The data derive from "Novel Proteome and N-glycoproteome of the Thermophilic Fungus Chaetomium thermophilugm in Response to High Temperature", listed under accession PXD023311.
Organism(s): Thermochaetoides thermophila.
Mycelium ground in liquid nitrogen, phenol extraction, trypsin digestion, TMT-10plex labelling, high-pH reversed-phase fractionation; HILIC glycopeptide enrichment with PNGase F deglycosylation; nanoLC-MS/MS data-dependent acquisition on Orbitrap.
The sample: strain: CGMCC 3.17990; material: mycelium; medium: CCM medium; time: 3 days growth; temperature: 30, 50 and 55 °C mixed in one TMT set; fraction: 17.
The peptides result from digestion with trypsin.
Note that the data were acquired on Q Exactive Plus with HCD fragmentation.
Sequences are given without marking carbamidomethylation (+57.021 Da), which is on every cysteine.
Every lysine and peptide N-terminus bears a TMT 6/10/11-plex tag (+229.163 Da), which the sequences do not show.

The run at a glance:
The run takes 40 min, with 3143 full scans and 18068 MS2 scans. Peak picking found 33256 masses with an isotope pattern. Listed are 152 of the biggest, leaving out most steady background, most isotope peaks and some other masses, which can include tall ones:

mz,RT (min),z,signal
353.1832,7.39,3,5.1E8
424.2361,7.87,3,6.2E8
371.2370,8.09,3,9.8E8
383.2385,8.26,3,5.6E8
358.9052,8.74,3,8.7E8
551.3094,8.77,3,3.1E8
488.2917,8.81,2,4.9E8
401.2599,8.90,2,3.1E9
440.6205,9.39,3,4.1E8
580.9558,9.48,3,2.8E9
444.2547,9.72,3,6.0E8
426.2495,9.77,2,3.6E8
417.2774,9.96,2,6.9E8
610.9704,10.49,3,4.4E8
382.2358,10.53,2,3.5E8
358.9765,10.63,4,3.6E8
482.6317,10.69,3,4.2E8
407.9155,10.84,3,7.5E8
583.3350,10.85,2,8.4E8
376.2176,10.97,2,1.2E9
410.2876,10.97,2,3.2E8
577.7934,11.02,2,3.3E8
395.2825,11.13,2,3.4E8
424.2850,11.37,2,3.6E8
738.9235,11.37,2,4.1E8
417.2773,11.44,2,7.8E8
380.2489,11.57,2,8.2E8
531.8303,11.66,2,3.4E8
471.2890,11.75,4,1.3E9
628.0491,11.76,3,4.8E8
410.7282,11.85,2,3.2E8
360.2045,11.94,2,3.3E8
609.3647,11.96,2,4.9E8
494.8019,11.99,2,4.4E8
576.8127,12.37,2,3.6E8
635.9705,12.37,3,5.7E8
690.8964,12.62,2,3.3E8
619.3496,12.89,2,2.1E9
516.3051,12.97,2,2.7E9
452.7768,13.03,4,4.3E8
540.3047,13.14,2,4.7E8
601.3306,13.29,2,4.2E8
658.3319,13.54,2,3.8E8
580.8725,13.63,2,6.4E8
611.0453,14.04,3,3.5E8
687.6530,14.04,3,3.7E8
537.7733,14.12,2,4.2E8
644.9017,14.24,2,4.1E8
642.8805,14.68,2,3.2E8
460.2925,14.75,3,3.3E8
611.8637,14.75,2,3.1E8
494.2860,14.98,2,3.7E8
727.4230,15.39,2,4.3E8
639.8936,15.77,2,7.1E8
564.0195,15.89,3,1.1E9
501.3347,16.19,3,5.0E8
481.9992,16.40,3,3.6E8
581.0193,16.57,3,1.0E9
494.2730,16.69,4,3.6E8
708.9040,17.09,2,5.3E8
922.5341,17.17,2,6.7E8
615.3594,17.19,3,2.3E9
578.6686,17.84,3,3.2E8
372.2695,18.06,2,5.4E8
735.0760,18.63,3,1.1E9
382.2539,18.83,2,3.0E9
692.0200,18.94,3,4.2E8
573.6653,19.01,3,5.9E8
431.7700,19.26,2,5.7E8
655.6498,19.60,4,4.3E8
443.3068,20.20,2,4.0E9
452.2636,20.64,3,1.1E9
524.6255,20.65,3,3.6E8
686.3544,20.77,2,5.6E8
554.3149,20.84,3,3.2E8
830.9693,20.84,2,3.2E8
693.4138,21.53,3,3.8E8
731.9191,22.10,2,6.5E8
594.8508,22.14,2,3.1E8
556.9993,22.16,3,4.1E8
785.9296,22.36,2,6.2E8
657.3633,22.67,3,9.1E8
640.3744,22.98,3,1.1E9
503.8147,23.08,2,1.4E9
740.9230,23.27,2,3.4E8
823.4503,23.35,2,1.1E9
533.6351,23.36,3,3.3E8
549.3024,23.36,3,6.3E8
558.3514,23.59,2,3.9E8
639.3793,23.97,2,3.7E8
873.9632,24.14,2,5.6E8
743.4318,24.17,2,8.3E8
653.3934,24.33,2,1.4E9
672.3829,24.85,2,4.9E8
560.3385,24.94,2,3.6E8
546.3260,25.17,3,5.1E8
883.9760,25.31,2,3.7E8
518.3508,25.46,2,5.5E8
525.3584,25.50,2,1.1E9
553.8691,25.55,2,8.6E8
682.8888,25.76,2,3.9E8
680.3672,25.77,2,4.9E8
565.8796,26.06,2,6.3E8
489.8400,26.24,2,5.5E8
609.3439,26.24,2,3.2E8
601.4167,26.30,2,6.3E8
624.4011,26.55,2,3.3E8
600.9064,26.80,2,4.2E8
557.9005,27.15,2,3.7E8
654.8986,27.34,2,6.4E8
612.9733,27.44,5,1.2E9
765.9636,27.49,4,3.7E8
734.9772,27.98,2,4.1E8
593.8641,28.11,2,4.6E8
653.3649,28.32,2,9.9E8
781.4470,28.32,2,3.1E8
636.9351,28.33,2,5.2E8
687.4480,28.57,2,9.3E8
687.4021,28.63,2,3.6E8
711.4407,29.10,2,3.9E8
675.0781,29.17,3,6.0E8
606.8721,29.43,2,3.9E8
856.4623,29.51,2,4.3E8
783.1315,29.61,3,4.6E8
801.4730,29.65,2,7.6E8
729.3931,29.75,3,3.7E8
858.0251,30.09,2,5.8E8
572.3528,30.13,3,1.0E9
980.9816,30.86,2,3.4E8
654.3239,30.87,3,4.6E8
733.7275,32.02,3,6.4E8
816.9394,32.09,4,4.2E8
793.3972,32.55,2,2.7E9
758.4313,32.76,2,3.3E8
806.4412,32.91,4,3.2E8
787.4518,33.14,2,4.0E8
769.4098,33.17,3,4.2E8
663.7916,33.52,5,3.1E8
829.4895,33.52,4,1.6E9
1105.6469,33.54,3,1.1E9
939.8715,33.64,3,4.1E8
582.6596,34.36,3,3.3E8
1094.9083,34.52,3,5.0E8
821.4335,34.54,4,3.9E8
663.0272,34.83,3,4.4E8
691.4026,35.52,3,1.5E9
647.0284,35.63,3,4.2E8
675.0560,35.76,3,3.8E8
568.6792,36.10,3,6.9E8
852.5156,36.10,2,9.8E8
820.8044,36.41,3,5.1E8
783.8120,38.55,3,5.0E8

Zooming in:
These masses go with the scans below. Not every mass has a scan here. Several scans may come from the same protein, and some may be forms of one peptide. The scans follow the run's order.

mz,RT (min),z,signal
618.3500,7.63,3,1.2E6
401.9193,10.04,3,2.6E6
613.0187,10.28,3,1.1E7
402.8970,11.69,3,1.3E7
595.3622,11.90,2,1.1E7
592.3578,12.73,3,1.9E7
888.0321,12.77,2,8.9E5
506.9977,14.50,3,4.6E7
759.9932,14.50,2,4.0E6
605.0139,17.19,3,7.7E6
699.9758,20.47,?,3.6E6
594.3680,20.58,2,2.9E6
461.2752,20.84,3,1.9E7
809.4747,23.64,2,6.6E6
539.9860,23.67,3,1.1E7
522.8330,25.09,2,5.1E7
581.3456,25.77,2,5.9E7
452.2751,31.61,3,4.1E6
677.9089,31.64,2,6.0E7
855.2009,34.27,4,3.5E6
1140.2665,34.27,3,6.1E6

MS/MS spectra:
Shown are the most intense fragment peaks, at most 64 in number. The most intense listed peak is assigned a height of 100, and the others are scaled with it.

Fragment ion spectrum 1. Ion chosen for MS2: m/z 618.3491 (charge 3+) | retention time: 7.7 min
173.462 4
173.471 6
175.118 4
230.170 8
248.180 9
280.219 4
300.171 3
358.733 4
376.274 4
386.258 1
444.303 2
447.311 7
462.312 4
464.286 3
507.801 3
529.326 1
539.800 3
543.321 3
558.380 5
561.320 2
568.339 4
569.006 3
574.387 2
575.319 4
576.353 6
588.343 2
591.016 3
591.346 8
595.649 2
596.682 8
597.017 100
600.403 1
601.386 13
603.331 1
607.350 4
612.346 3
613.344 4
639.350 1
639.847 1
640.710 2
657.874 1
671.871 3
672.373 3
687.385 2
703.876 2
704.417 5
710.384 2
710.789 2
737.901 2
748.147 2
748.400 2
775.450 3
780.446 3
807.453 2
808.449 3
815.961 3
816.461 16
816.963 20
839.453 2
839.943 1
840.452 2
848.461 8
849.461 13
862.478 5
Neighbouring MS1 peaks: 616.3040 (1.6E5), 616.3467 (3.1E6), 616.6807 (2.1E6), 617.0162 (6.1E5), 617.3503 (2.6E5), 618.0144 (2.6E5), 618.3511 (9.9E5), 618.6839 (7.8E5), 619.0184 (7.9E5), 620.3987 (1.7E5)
Matched peaks: cleaved tag at 230.170 | b2-18^2 at 358.733 | y1 at 376.274 | y2 at 447.311 | b5^2 at 539.800 | b6^2 at 575.319 | y3 at 576.353 | precursor-64^3 at 597.017 | precursor-18^3 at 612.346 | b7^2 at 639.350 | b7^2 13C at 639.847 | y4-17 at 687.385 | b8^2 at 703.876 | y4 at 704.417 | y5 at 775.450 | y6 at 862.478
Peptide: KM(ox)EQSAQEAK
Confidence: 0.90
From: Hsp90 chaperone protein kinase-targeting subunit (CTHT_0026190, G0S6B8, Chaetomium thermophilum)

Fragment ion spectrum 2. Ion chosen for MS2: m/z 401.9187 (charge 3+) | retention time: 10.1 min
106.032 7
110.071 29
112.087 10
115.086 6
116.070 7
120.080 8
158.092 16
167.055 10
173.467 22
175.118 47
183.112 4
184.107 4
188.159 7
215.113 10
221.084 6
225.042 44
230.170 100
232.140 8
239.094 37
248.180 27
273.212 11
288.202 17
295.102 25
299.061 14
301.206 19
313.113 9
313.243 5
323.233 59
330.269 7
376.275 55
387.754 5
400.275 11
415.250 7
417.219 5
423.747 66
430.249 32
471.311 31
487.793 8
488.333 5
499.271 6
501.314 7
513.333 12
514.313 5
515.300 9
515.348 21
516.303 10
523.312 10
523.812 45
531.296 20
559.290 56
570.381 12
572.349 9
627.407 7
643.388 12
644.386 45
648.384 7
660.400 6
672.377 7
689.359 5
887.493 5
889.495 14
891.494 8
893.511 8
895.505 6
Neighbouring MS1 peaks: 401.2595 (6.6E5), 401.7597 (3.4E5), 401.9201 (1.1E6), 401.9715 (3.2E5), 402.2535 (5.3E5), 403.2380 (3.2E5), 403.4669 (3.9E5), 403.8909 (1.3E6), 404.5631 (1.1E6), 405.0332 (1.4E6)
Matched peaks: cleaved tag at 230.170 | a1 at 273.212 | b1 at 301.206 | y1 at 376.275 | b2 at 430.249 | a3 at 531.296 | b3 at 559.290 | b4 at 672.377
Peptide: AEELVGK
Confidence: 0.40
Other contenders: AEIEGVK, 0.05
From: Hsp90 chaperone protein kinase-targeting subunit (CTHT_0026190, G0S6B8, Chaetomium thermophilum), if the peptide is right

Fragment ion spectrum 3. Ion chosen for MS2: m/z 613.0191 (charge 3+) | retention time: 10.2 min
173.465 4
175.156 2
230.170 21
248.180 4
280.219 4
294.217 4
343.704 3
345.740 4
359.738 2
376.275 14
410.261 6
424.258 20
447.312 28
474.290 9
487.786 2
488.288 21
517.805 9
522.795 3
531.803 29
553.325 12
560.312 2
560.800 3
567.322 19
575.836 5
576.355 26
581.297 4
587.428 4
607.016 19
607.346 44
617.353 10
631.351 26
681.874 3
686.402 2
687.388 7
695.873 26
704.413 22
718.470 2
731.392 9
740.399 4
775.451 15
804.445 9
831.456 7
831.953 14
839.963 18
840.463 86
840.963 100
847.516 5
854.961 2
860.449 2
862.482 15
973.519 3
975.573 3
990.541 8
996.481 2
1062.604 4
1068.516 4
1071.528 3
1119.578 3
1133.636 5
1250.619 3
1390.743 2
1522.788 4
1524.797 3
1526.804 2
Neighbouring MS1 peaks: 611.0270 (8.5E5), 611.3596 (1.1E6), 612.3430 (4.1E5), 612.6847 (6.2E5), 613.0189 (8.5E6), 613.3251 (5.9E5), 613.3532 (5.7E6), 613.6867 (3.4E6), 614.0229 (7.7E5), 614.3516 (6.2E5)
Relative to scan 1, this peptide measures about 15.99 Da lighter. The peaks in common include that scan's y1, y2, y3, y4, y5 and y6. Shifted by that mass, divided by the ion's charge: scan 1's b5^2 to 531.803, b6^2 to 567.322, b7^2 to 631.351, b8^2 to 695.873.
Matched peaks: cleaved tag at 230.170 | b1^2 at 294.217 | y4-18^2 at 343.704 | b2^2 at 359.738 | y1 at 376.275 | b3^2 at 424.258 | y2 at 447.312 | b4^2 at 488.288 | b5-18^2 at 522.795 | b5^2 at 531.803 | b6^2 at 567.322 | y3 at 576.355 | b1 at 587.428 | precursor-18^3 at 607.016 | precursor-17^3 at 607.346 | b7^2 at 631.351 | y4-18 at 686.402 | y4-17 at 687.388 | b8^2 at 695.873 | y4 at 704.413 | b2 at 718.470 | b9^2 at 731.392 | y5 at 775.451 | b3 at 847.516 | y6 at 862.482 | y7-17 at 973.519 | b4 at 975.573 | y7 at 990.541 | b5 at 1062.604 | y8 at 1119.578 | b6 at 1133.636 | y9 at 1250.619 | b8 at 1390.743
Peptide: KMEQSAQEAK
Confidence: 0.99
From: Hsp90 chaperone protein kinase-targeting subunit (CTHT_0026190, G0S6B8, Chaetomium thermophilum)

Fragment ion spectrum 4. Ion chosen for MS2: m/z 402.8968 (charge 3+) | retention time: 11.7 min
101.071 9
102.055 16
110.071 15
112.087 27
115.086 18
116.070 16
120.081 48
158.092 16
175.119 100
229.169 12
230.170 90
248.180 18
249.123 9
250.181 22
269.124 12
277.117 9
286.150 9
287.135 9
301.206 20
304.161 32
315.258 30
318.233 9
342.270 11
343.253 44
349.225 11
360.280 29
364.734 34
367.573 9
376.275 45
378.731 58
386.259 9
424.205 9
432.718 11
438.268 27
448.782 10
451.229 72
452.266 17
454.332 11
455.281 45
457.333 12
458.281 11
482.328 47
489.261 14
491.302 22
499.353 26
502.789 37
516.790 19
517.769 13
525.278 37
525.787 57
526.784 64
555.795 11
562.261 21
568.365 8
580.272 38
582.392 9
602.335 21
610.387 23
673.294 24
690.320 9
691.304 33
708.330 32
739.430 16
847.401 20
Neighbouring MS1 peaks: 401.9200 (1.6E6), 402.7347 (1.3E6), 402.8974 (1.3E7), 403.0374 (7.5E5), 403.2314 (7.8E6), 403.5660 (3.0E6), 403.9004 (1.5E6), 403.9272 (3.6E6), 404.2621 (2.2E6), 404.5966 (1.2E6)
Matched peaks: imm. Q at 101.071 | imm. E at 102.055 | imm. R-17 at 112.087 | imm. F at 120.081 | y1-17 at 158.092 | y1 at 175.119 | cleaved tag at 230.170 | int. EF-28 at 249.123 | b2^2 at 250.181 | int. EF at 277.117 | y2-18 at 286.150 | y2-17 at 287.135 | y2 at 304.161 | a1 at 315.258 | b1 at 343.253 | b4^2 at 378.731 | y6-17^2 at 424.205 | y6^2 at 432.718 | y3 at 451.229 | b5^2 at 452.266 | b2-17 at 482.328 | b2 at 499.353 | b6^2 at 516.790 | y4-18 at 562.261 | y4 at 580.272 | b3-17 at 610.387 | y5-18 at 690.320 | y5-17 at 691.304 | y5 at 708.330 | b4-17 at 739.430 | y6-17 at 847.401
Peptide: IRQEFER
Confidence: 0.75
Other contenders: LRQEFER, 0.20
Leucine and isoleucine cannot be told apart here.
From: NADH-ubiquinone oxidoreductase B14 subunit-like protein (CTHT_0023140, G0S4Q3, Chaetomium thermophilum)

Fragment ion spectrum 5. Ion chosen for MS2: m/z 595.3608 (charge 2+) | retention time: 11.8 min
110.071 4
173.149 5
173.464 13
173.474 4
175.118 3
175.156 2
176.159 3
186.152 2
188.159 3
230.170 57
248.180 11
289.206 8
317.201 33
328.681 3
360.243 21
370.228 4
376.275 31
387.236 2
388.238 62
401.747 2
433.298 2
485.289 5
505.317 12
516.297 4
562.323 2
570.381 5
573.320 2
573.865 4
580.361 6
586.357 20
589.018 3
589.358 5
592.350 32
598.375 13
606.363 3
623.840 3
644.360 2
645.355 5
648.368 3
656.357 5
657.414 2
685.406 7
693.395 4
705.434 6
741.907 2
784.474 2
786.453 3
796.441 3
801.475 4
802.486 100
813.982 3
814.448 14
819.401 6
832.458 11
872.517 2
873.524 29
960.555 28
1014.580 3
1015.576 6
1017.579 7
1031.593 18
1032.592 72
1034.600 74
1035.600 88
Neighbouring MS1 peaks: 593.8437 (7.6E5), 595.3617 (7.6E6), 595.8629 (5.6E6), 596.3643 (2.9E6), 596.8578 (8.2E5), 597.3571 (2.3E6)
Matched peaks: cleaved tag at 230.170 | a1 at 289.206 | b1 at 317.201 | a2 at 360.243 | b2-18 at 370.228 | y1 at 376.275 | b2 at 388.238 | y5^2 at 401.747 | b3 at 485.289 | y2 at 505.317 | a4 at 570.381 | b4-18 at 580.361 | precursor-18^2 at 586.357 | y3 at 592.350 | b4 at 598.375 | a5 at 657.414 | b5 at 685.406 | y4 at 705.434 | y5-18 at 784.474 | a6 at 786.453 | b6-18 at 796.441 | y5 at 802.486 | b6 at 814.448 | y6 at 873.524
Peptide: SAPISEK
Confidence: 0.99
From: Large ribosomal subunit protein mL50 (CTHT_0044990, G0S991, Chaetomium thermophilum)

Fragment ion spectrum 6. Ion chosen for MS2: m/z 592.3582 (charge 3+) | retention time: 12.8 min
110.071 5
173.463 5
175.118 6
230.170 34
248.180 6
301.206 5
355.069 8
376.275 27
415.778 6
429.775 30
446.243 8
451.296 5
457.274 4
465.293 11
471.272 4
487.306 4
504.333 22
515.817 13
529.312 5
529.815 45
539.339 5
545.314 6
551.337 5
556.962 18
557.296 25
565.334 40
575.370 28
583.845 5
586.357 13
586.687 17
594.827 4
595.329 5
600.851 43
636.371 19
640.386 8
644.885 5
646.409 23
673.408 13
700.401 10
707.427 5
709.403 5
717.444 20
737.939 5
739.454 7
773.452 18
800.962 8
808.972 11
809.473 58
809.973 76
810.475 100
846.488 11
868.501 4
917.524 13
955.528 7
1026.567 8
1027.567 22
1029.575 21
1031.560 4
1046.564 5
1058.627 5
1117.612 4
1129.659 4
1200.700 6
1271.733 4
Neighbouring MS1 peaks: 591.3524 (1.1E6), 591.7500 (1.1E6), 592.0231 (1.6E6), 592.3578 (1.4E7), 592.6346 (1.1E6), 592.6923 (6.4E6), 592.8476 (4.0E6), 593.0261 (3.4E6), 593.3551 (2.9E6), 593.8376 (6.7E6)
Matched peaks: cleaved tag at 230.170 | b1 at 301.206 | y1 at 376.275 | b4^2 at 429.775 | b5^2 at 465.293 | y2-17 at 487.306 | y2 at 504.333 | b6^2 at 529.815 | b7^2 at 565.334 | y3 at 575.370 | precursor-18^3 at 586.357 | precursor-17^3 at 586.687 | b8^2 at 600.851 | b9^2 at 636.371 | y4 at 646.409 | b10^2 at 700.401 | y5 at 717.444 | y10^2 at 737.939 | y6 at 846.488 | y7 at 917.524 | y8 at 1046.564 | b6 at 1058.627 | y9 at 1117.612 | b7 at 1129.659 | b8 at 1200.700 | b9 at 1271.733
Peptide: AKAEAEAAAQK
Confidence: 0.99
From: Eukaryotic translation initiation factor 3 subunit J (HCR1, G0S3T4, Chaetomium thermophilum)

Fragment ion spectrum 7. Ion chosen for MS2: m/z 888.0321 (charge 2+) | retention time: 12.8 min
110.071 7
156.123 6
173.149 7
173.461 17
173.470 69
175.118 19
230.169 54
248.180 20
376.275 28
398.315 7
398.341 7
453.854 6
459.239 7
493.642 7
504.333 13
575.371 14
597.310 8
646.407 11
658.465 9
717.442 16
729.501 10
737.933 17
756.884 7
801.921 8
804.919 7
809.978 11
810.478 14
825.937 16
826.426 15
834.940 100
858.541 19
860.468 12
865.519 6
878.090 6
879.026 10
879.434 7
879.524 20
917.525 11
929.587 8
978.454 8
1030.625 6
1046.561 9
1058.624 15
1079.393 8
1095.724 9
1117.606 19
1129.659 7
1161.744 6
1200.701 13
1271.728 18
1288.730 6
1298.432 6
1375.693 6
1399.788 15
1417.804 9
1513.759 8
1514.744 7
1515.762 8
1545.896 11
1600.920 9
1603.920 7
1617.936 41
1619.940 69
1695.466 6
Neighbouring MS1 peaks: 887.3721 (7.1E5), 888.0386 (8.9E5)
The same neutral mass as scan 6, at another charge and at about the same time. Shared peaks include that scan's y2, y3, y4, y5, y7, y8, y9 and y10^2.
Matched peaks: cleaved tag at 230.169 | y1 at 376.275 | y2 at 504.333 | y3 at 575.371 | y4 at 646.407 | b2 at 658.465 | y5 at 717.442 | b3 at 729.501 | y10^2 at 737.933 | b4 at 858.541 | precursor-18^2 at 879.026 | precursor-17^2 at 879.524 | y7 at 917.525 | b5 at 929.587 | a6 at 1030.625 | y8 at 1046.561 | b6 at 1058.624 | y9 at 1117.606 | b7 at 1129.659 | b8 at 1200.701 | b9 at 1271.728 | b10 at 1399.788
Peptide: AKAEAEAAAQK
Confidence: 0.99
From: Eukaryotic translation initiation factor 3 subunit J (HCR1, G0S3T4, Chaetomium thermophilum)

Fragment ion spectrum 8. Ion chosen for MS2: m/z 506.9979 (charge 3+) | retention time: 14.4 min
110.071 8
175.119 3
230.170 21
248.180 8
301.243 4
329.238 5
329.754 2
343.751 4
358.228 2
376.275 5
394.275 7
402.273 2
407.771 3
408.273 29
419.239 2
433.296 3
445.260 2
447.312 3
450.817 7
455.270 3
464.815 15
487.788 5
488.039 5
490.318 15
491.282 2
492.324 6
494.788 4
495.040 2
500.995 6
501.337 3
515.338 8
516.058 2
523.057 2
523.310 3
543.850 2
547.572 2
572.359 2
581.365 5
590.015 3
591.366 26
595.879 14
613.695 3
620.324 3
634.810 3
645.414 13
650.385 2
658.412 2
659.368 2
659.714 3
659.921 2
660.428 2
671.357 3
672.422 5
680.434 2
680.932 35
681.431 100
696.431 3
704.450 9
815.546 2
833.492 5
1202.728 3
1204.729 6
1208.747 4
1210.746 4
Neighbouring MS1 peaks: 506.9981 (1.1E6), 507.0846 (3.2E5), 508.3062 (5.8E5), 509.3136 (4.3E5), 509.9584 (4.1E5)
Matched peaks: cleaved tag at 230.170 | a1 at 301.243 | b1 at 329.238 | b2^2 at 343.751 | y1 at 376.275 | b3^2 at 408.273 | y2 at 433.296 | b4^2 at 464.815 | y3 at 490.318 | precursor-18^3 at 500.995 | b5^2 at 515.338 | b6^2 at 543.850 | b7^2 at 572.359 | y4 at 591.366 | y7^2 at 595.879 | y5 at 704.450 | b3 at 815.546 | y6 at 833.492
Peptide: VKEITGGK
Confidence: 0.99
From: Probable quinone oxidoreductase (CTHT_0037650, G0S805, Chaetomium thermophilum)

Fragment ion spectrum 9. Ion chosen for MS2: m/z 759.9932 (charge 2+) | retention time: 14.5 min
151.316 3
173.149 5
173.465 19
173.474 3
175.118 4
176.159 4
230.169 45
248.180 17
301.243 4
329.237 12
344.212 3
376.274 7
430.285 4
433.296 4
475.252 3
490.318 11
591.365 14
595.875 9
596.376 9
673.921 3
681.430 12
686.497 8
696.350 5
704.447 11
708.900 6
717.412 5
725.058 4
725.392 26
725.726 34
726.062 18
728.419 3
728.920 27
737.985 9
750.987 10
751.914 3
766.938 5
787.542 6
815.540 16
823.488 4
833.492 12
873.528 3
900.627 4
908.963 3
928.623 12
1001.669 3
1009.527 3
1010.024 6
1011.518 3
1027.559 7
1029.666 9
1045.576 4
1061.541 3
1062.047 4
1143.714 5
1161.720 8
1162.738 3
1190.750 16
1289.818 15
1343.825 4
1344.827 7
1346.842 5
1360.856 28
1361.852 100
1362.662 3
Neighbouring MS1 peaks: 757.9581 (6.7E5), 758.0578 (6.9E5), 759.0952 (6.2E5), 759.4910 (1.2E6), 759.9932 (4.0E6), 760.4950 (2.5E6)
The same neutral mass as scan 8, in a different charge state and at about the same time. The peaks in common include scan 8's b3, y1, y2, y3, y4, y5, y6 and y7^2.
Matched peaks: cleaved tag at 230.169 | a1 at 301.243 | b1 at 329.237 | y5-17^2 at 344.212 | y1 at 376.274 | y2 at 433.296 | y3 at 490.318 | y4 at 591.365 | y7^2 at 595.875 | y7^2 13C at 596.376 | b2 at 686.497 | y5 at 704.447 | precursor-18^2 at 750.987 | a3 at 787.542 | b3 at 815.540 | y6 at 833.492 | a4 at 900.627 | b4 at 928.623 | a5 at 1001.669 | b5 at 1029.666 | b7 at 1143.714 | y7 at 1190.750
Peptide: VKEITGGK
Confidence: 0.99
From: Probable quinone oxidoreductase (CTHT_0037650, G0S805, Chaetomium thermophilum)

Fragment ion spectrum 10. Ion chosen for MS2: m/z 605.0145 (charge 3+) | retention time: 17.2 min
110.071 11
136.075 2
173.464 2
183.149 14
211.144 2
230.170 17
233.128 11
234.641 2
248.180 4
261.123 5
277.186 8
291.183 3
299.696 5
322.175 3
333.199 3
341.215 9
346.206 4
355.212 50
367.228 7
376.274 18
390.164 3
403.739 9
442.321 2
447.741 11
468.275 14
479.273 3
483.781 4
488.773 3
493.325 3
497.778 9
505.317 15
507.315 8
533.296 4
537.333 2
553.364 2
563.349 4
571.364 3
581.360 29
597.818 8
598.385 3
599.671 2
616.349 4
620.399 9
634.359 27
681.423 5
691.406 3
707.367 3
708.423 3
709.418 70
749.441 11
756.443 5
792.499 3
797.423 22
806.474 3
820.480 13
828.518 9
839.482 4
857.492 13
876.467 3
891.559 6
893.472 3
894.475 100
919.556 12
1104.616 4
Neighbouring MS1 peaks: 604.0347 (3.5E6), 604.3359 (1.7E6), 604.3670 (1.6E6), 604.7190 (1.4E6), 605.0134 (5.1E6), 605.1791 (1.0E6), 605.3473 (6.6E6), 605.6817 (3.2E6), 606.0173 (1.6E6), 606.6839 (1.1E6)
Matched peaks: imm. H at 110.071 | imm. Y at 136.075 | int. PL-28 at 183.149 | int. PL at 211.144 | cleaved tag at 230.170 | int. PY-28 at 233.128 | b2^2 at 234.641 | int. PY at 261.123 | b3^2 at 291.183 | b4-18^2 at 346.206 | b4^2 at 355.212 | b1 at 367.228 | y1 at 376.274 | int. PYE at 390.164 | b5^2 at 403.739 | y5^2 at 447.741 | b2 at 468.275 | y2 at 505.317 | a3 at 553.364 | b3-18 at 563.349 | b3 at 581.360 | y3-18 at 616.349 | y3 at 634.359 | a4 at 681.423 | b4-18 at 691.406 | b4 at 709.418 | y4 at 797.423 | b5 at 806.474 | y5-18 at 876.467 | a6 at 891.559 | y5 at 894.475 | b6 at 919.556 | y7 at 1104.616
Peptide: HTLQPLPYEEK
Confidence: 0.99
From: Putative 37S ribosomal protein (CTHT_0066870, G0SGM5, Chaetomium thermophilum)

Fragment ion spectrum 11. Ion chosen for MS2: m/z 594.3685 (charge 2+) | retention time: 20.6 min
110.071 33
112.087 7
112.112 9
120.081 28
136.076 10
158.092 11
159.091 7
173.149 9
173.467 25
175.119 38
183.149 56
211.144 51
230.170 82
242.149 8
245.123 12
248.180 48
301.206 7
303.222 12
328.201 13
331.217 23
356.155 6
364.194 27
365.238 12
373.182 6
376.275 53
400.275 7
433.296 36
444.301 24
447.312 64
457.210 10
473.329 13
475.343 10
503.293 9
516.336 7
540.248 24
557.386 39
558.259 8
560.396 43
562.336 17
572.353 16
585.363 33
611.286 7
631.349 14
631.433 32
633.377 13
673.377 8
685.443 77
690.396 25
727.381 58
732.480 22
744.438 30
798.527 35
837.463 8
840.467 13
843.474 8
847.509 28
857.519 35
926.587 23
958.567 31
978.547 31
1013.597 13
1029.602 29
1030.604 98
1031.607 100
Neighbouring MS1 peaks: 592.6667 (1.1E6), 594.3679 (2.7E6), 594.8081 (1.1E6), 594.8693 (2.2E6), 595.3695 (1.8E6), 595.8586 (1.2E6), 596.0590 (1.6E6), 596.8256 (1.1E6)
Matched peaks: imm. R-17 at 112.087 | y1-17 at 158.092 | y1 at 175.119 | cleaved tag at 230.170 | y2-17 at 245.123 | a1 at 303.222 | b1 at 331.217 | y3-17 at 373.182 | b2 at 444.301 | y4 at 503.293 | b3 at 557.386 | precursor-18^2 at 585.363 | y5 at 631.349 | b4 at 685.443 | y6 at 744.438 | b5 at 798.527 | y7 at 857.519 | b6 at 926.587
Peptide: TLLQLQSR
Confidence: 0.98
From: NACHT domain-containing protein (CTHT_0049690, G0SBC1, Chaetomium thermophilum)

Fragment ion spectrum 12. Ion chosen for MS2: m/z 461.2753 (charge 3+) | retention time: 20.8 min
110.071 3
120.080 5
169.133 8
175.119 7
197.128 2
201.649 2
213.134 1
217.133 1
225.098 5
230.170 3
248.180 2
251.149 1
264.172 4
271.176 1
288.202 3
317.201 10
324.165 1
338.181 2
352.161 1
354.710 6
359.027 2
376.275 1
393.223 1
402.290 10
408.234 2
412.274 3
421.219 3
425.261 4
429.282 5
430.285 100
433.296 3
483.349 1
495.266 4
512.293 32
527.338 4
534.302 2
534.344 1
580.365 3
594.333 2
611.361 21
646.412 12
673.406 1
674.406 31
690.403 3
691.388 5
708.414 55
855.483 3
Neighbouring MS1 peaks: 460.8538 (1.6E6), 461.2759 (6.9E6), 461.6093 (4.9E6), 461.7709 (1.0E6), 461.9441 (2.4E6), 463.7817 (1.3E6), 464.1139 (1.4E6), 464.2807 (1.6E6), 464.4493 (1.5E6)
Matched peaks: imm. H at 110.071 | imm. F at 120.080 | int. PV-28 at 169.133 | y1 at 175.119 | int. PV at 197.128 | y3^2 at 213.134 | int. SH at 225.098 | cleaved tag at 230.170 | int. HI at 251.149 | y2-17 at 271.176 | y2 at 288.202 | b1 at 317.201 | int. VSH at 324.165 | int. SHI at 338.181 | y6^2 at 354.710 | a2 at 402.290 | y3-17 at 408.234 | b2-18 at 412.274 | int. PVSH at 421.219 | y3 at 425.261 | b2 at 430.285 | y4-17 at 495.266 | y4 at 512.293 | b3 at 527.338 | int. PVSHI at 534.302 | y5-17 at 594.333 | y5 at 611.361 | a4 at 646.412 | b4 at 674.406 | y6-18 at 690.403 | y6-17 at 691.388 | y6 at 708.414 | y7 at 855.483
Peptide: SIPFPVSHIR
Confidence: 0.99
From: NADH-ubiquinone oxidoreductase B14 subunit-like protein (CTHT_0023140, G0S4Q3, Chaetomium thermophilum)

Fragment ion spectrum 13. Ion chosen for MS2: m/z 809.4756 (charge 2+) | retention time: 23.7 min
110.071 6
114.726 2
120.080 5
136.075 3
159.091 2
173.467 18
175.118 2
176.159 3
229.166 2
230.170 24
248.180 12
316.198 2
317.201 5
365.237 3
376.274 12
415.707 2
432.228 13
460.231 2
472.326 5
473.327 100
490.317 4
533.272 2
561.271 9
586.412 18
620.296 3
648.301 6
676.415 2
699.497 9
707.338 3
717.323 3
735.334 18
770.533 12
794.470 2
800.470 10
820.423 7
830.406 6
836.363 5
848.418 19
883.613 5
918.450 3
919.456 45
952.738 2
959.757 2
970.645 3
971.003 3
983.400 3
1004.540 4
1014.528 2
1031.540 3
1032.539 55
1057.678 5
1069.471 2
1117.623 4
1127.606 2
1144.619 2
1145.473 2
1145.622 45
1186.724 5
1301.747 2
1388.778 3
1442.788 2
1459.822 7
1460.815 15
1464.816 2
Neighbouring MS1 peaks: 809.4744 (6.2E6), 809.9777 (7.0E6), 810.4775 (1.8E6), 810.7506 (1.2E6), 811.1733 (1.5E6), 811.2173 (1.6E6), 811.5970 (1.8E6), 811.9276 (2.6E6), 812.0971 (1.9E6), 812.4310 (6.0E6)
Matched peaks: cleaved tag at 230.170 | b1 at 317.201 | y1 at 376.274 | b2 at 432.228 | y2 at 473.327 | a3 at 533.272 | b3 at 561.271 | y3 at 586.412 | b4 at 648.301 | y4 at 699.497 | a5 at 707.338 | b5-18 at 717.323 | b5 at 735.334 | y5 at 770.533 | precursor-18^2 at 800.470 | a6 at 820.423 | b6-18 at 830.406 | b6 at 848.418 | y6 at 883.613 | b7 at 919.456 | y7 at 970.645 | a8 at 1004.540 | b8-18 at 1014.528 | b8 at 1032.539 | y8 at 1057.678 | a9 at 1117.623 | b9-18 at 1127.606 | b9 at 1145.622 | y9 at 1186.724 | y10 at 1301.747
Peptide: SDESSIALLPK
Confidence: 0.99
From: Large ribosomal subunit protein mL50 (CTHT_0044990, G0S991, Chaetomium thermophilum)

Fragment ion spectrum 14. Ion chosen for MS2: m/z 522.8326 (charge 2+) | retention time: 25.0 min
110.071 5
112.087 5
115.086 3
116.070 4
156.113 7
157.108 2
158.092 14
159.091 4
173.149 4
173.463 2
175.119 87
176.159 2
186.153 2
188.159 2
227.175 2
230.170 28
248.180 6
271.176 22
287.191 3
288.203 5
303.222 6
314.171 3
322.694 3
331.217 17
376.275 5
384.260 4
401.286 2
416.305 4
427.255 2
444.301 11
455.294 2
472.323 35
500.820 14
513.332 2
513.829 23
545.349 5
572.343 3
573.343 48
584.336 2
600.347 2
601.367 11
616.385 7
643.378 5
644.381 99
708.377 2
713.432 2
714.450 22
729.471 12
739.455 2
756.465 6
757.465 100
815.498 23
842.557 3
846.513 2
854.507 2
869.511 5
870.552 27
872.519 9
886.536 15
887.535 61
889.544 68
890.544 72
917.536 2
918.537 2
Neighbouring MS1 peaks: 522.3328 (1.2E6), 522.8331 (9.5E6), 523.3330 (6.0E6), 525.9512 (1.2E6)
Matched peaks: imm. R-17 at 112.087 | y1-18 at 157.108 | y1-17 at 158.092 | y1 at 175.119 | int. LL at 227.175 | cleaved tag at 230.170 | y2-17 at 271.176 | y2 at 288.203 | a1 at 303.222 | int. IEA at 314.171 | b1 at 331.217 | y3-17 at 384.260 | y3 at 401.286 | a2 at 416.305 | int. IEAL at 427.255 | b2 at 444.301 | y4-17 at 455.294 | y4 at 472.323 | precursor-18^2 at 513.829 | a3 at 545.349 | b3 at 573.343 | y5-17 at 584.336 | y5 at 601.367 | a4 at 616.385 | b4 at 644.381 | y6 at 714.450 | a5 at 729.471 | b5-18 at 739.455 | b5 at 757.465 | a6 at 842.557 | b6 at 870.552
Peptide: TIEALLR
Confidence: 0.99
From: Large ribosomal subunit protein mL50 (CTHT_0044990, G0S991, Chaetomium thermophilum)

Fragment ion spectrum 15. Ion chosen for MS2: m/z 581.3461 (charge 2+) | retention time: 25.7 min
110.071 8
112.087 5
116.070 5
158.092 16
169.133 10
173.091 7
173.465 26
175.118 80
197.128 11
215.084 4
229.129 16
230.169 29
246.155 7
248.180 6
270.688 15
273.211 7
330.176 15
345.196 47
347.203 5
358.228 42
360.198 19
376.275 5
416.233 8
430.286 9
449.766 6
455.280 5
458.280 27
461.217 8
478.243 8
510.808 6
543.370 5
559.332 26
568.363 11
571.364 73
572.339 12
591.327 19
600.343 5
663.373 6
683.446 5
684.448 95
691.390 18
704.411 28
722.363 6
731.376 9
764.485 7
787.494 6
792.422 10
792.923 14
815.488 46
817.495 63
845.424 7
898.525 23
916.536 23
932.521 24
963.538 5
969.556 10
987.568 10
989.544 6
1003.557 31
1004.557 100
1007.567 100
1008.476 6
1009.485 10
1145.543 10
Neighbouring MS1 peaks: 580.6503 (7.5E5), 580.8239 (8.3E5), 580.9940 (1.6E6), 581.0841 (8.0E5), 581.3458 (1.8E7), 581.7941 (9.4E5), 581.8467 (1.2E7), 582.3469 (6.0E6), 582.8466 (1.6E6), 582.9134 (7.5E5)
Matched peaks: imm. R-17 at 112.087 | y1-17 at 158.092 | int. TA at 173.091 | y1 at 175.118 | y2-17 at 229.129 | cleaved tag at 230.169 | y2 at 246.155 | y3-17 at 330.176 | b1 at 345.196 | y3 at 347.203 | a2 at 430.286 | b2 at 458.280 | y4-17 at 461.217 | y4 at 478.243 | a3 at 543.370 | b3 at 571.364 | precursor-18^2 at 572.339 | y5 at 591.327 | b4 at 684.448 | y6 at 704.411 | a5 at 787.494 | b5 at 815.488 | y7 at 817.495 | b6-18 at 898.525 | b6 at 916.536 | b7-18 at 969.556 | b7 at 987.568
Peptide: DILLMTAR
Confidence: 0.99
From: Putative 37S ribosomal protein (CTHT_0066870, G0SGM5, Chaetomium thermophilum)
Probable second peptide in the scan: QPIPVLPTVHYNMGGIPTR (4+, m/z 580.58): b2 at 455.280 | b3 at 568.363 | y6 at 600.343 | b5 at 764.485 | y8 at 845.424 | y10 at 1145.543

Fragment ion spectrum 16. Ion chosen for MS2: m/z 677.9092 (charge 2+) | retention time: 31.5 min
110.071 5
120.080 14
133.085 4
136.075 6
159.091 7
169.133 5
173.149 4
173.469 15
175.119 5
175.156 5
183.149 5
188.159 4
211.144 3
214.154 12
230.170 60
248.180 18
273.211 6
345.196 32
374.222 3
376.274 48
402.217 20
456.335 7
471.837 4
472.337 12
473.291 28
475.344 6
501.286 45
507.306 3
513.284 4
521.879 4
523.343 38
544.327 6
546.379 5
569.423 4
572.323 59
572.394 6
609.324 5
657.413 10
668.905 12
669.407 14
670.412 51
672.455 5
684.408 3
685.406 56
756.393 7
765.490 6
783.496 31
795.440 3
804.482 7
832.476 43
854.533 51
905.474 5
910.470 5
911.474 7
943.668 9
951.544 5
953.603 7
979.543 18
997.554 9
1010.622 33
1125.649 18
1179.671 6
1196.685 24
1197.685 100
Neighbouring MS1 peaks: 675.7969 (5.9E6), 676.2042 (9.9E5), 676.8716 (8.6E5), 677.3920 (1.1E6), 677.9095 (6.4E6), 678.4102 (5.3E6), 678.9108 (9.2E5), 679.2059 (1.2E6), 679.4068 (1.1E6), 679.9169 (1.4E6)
Matched peaks: imm. F at 120.080 | cleaved tag at 230.170 | b1 at 345.196 | a2 at 374.222 | y1 at 376.274 | b2 at 402.217 | a3 at 473.291 | b3 at 501.286 | y2 at 523.343 | a4 at 544.327 | b4 at 572.323 | a5 at 657.413 | precursor-18^2 at 668.905 | precursor-18^2 13C at 669.407 | y3 at 670.412 | b5 at 685.406 | y4 at 783.496 | a6 at 804.482 | b6 at 832.476 | y5 at 854.533 | a7 at 951.544 | y6 at 953.603 | b7 at 979.543 | y7 at 1010.622
Peptide: DGVALFFK
Confidence: 0.99
From: Hsp90 chaperone protein kinase-targeting subunit (CTHT_0026190, G0S6B8, Chaetomium thermophilum)

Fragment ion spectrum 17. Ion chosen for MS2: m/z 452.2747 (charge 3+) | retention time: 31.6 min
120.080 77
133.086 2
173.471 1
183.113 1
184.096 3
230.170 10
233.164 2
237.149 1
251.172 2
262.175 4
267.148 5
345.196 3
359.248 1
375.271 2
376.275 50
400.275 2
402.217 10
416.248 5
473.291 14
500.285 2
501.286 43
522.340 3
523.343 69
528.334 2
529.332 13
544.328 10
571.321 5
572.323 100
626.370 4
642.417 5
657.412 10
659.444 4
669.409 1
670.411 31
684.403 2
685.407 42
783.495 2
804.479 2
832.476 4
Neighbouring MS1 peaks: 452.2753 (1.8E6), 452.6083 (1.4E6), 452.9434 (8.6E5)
Same neutral mass as scan 16, in a different charge state and at about the same time. Shared peaks include that scan's b3, b4, b5, b6, y1, y2, y3 and y4.
Matched peaks: imm. F at 120.080 | cleaved tag at 230.170 | y2^2 at 262.175 | b1 at 345.196 | y1-17 at 359.248 | y1 at 376.275 | b2 at 402.217 | a3 at 473.291 | b3 at 501.286 | y2 at 523.343 | a4 at 544.328 | b4 at 572.323 | a5 at 657.412 | y3 at 670.411 | b5 at 685.407 | y4 at 783.495 | a6 at 804.479 | b6 at 832.476
Peptide: DGVALFFK
Confidence: 0.99
From: Hsp90 chaperone protein kinase-targeting subunit (CTHT_0026190, G0S6B8, Chaetomium thermophilum)

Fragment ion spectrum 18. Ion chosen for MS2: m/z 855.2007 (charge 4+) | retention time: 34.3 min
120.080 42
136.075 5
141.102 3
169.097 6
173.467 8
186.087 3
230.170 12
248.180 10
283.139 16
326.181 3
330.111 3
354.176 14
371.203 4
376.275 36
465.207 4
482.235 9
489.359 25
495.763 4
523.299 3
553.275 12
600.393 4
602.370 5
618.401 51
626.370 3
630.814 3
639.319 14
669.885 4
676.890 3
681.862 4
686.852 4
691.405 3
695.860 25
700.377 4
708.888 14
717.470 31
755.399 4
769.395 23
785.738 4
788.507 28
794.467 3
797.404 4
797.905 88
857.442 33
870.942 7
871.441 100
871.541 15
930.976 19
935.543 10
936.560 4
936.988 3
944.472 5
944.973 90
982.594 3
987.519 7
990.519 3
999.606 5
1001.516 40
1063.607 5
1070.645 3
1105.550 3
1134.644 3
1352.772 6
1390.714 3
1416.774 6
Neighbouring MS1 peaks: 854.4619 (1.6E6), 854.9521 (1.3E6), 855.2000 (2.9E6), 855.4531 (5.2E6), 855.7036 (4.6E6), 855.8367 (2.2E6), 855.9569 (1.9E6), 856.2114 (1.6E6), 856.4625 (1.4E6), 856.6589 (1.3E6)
Matched peaks: imm. F at 120.080 | int. PA-28 at 141.102 | int. PA at 169.097 | int. AN at 186.087 | cleaved tag at 230.170 | int. PAN at 283.139 | int. PANA at 354.176 | y1 at 376.275 | int. PANAQ at 482.235 | y2 at 489.359 | b7^2 at 495.763 | y7-18^2 at 523.299 | b8^2 at 553.275 | y3-18 at 600.393 | y3 at 618.401 | b10^2 at 639.319 | y11-64^2 at 676.890 | b11-18^2 at 686.852 | b4 at 691.405 | b11^2 at 695.860 | y11-17^2 at 700.377 | y11^2 at 708.888 | y4 at 717.470 | b12^2 at 769.395 | y5 at 788.507 | b13^2 at 797.905 | b14^2 at 871.441 | y6-64 at 871.541 | y6 at 935.543 | b15^2 at 944.973 | b7 at 990.519 | y7-64 at 999.606 | b16^2 at 1001.516 | y7 at 1063.607 | y8-64 at 1070.645 | b8 at 1105.550 | y8 at 1134.644 | y11-64 at 1352.772 | b11 at 1390.714 | y11 at 1416.774
Peptide: SAFRPSDDATIFGFFIPANAQM(ox)AVELK
Confidence: 0.99
From: DUF1237 domain-containing protein (CTHT_0034030, G0S635, Chaetomium thermophilum)

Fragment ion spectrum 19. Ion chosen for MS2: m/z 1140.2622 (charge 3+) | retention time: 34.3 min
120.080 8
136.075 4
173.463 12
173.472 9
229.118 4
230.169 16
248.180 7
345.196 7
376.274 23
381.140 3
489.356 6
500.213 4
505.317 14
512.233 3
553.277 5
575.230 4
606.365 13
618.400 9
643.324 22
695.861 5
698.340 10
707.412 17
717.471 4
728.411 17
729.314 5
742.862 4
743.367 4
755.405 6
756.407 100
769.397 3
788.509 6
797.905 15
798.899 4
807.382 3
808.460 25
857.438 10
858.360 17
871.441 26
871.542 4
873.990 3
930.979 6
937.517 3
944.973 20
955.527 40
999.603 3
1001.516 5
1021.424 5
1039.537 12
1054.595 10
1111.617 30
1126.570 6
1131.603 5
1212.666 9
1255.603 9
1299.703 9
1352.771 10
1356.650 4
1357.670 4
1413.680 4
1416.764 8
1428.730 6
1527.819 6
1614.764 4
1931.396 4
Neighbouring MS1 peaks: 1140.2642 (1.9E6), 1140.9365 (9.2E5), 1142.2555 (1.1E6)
Matched peaks: imm. F at 120.080 | cleaved tag at 230.169 | y1 at 376.274 | y2 at 489.356 | b8^2 at 553.277 | y3 at 618.400 | b11^2 at 695.861 | y4 at 717.471 | b12^2 at 769.397 | y5 at 788.509 | b13^2 at 797.905 | b14^2 at 871.441 | y6-64 at 871.542 | b15^2 at 944.973 | y7-64 at 999.603 | b16^2 at 1001.516 | y11-64 at 1352.771 | y11 at 1416.764
Peptide: SAFRPSDDATIFGFFIPANAQM(ox)AVELK picked at isotope +1
Confidence: 0.80
Other contenders: SAFRPSDDATIFGFFIPAN(deam)AQM(ox)AVELK, 0.05
A deamidated peptide is hard to tell from a heavier isotope of the unmodified one.
From: DUF1237 domain-containing protein (CTHT_0034030, G0S635, Chaetomium thermophilum)

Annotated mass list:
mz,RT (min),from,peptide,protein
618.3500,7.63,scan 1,KM(ox)EQSAQEAK,Hsp90 chaperone protein kinase-targeting subunit (G0S6B8)
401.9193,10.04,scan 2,AEELVGK (only a guess),"Hsp90 chaperone protein kinase-targeting subunit (G0S6B8), if the peptide is right"
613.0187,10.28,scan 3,KMEQSAQEAK,Hsp90 chaperone protein kinase-targeting subunit (G0S6B8)
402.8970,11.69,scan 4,IRQEFER (I or L uncertain),NADH-ubiquinone oxidoreductase B14 subunit-like protein (G0S4Q3)
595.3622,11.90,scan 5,SAPISEK,Large ribosomal subunit protein mL50 (G0S991)
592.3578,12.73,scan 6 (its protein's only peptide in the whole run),AKAEAEAAAQK,HCR1 (rests on one peptide)
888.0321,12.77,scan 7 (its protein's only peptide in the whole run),AKAEAEAAAQK,HCR1 (rests on one peptide)
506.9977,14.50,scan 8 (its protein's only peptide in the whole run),VKEITGGK,Probable quinone oxidoreductase (G0S805) (rests on one peptide)
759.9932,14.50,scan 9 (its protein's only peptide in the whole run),VKEITGGK,Probable quinone oxidoreductase (G0S805) (rests on one peptide)
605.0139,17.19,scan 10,HTLQPLPYEEK,Putative 37S ribosomal protein (G0SGM5)
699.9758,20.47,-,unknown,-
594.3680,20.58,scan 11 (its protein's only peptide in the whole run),TLLQLQSR,NACHT domain-containing protein (G0SBC1) (rests on one peptide)
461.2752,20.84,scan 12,SIPFPVSHIR,NADH-ubiquinone oxidoreductase B14 subunit-like protein (G0S4Q3)
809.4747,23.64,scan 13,SDESSIALLPK,Large ribosomal subunit protein mL50 (G0S991)
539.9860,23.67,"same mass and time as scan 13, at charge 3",SDESSIALLPK,Large ribosomal subunit protein mL50 (G0S991)
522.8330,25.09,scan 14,TIEALLR,Large ribosomal subunit protein mL50 (G0S991)
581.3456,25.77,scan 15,DILLMTAR,Putative 37S ribosomal protein (G0SGM5)
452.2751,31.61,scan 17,DGVALFFK,Hsp90 chaperone protein kinase-targeting subunit (G0S6B8)
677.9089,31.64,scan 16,DGVALFFK,Hsp90 chaperone protein kinase-targeting subunit (G0S6B8)
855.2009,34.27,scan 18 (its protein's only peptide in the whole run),SAFRPSDDATIFGFFIPANAQM(ox)AVELK,DUF1237 domain-containing protein (G0S635) (rests on one peptide)
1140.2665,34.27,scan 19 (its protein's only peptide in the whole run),SAFRPSDDATIFGFFIPANAQM(ox)AVELK picked at isotope +1 (uncertain),DUF1237 domain-containing protein (G0S635) (rests on one peptide)

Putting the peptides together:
- Scans 1, 3, 16 and 17: 2 peptides of Hsp90 chaperone protein kinase-targeting subunit (CTHT_0026190, G0S6B8, Chaetomium thermophilum). These scans cover residues 321-328 and 474-483 of its 503 residues. Scan 2 may belong here too.
- Scans 4 and 12: 2 peptides of NADH-ubiquinone oxidoreductase B14 subunit-like protein (CTHT_0023140, G0S4Q3, Chaetomium thermophilum). These scans cover residues 44-53 and 56-62 of its 124 residues.
- Scans 5, 13 and 14: 3 peptides of Large ribosomal subunit protein mL50 (CTHT_0044990, G0S991, Chaetomium thermophilum). These scans cover residues 110-116, 330-336 and 748-758 of its 1139 residues.
- Scans 10 and 15: 2 peptides of Putative 37S ribosomal protein (CTHT_0066870, G0SGM5, Chaetomium thermophilum). These scans cover residues 35-45 and 93-100 of its 308 residues.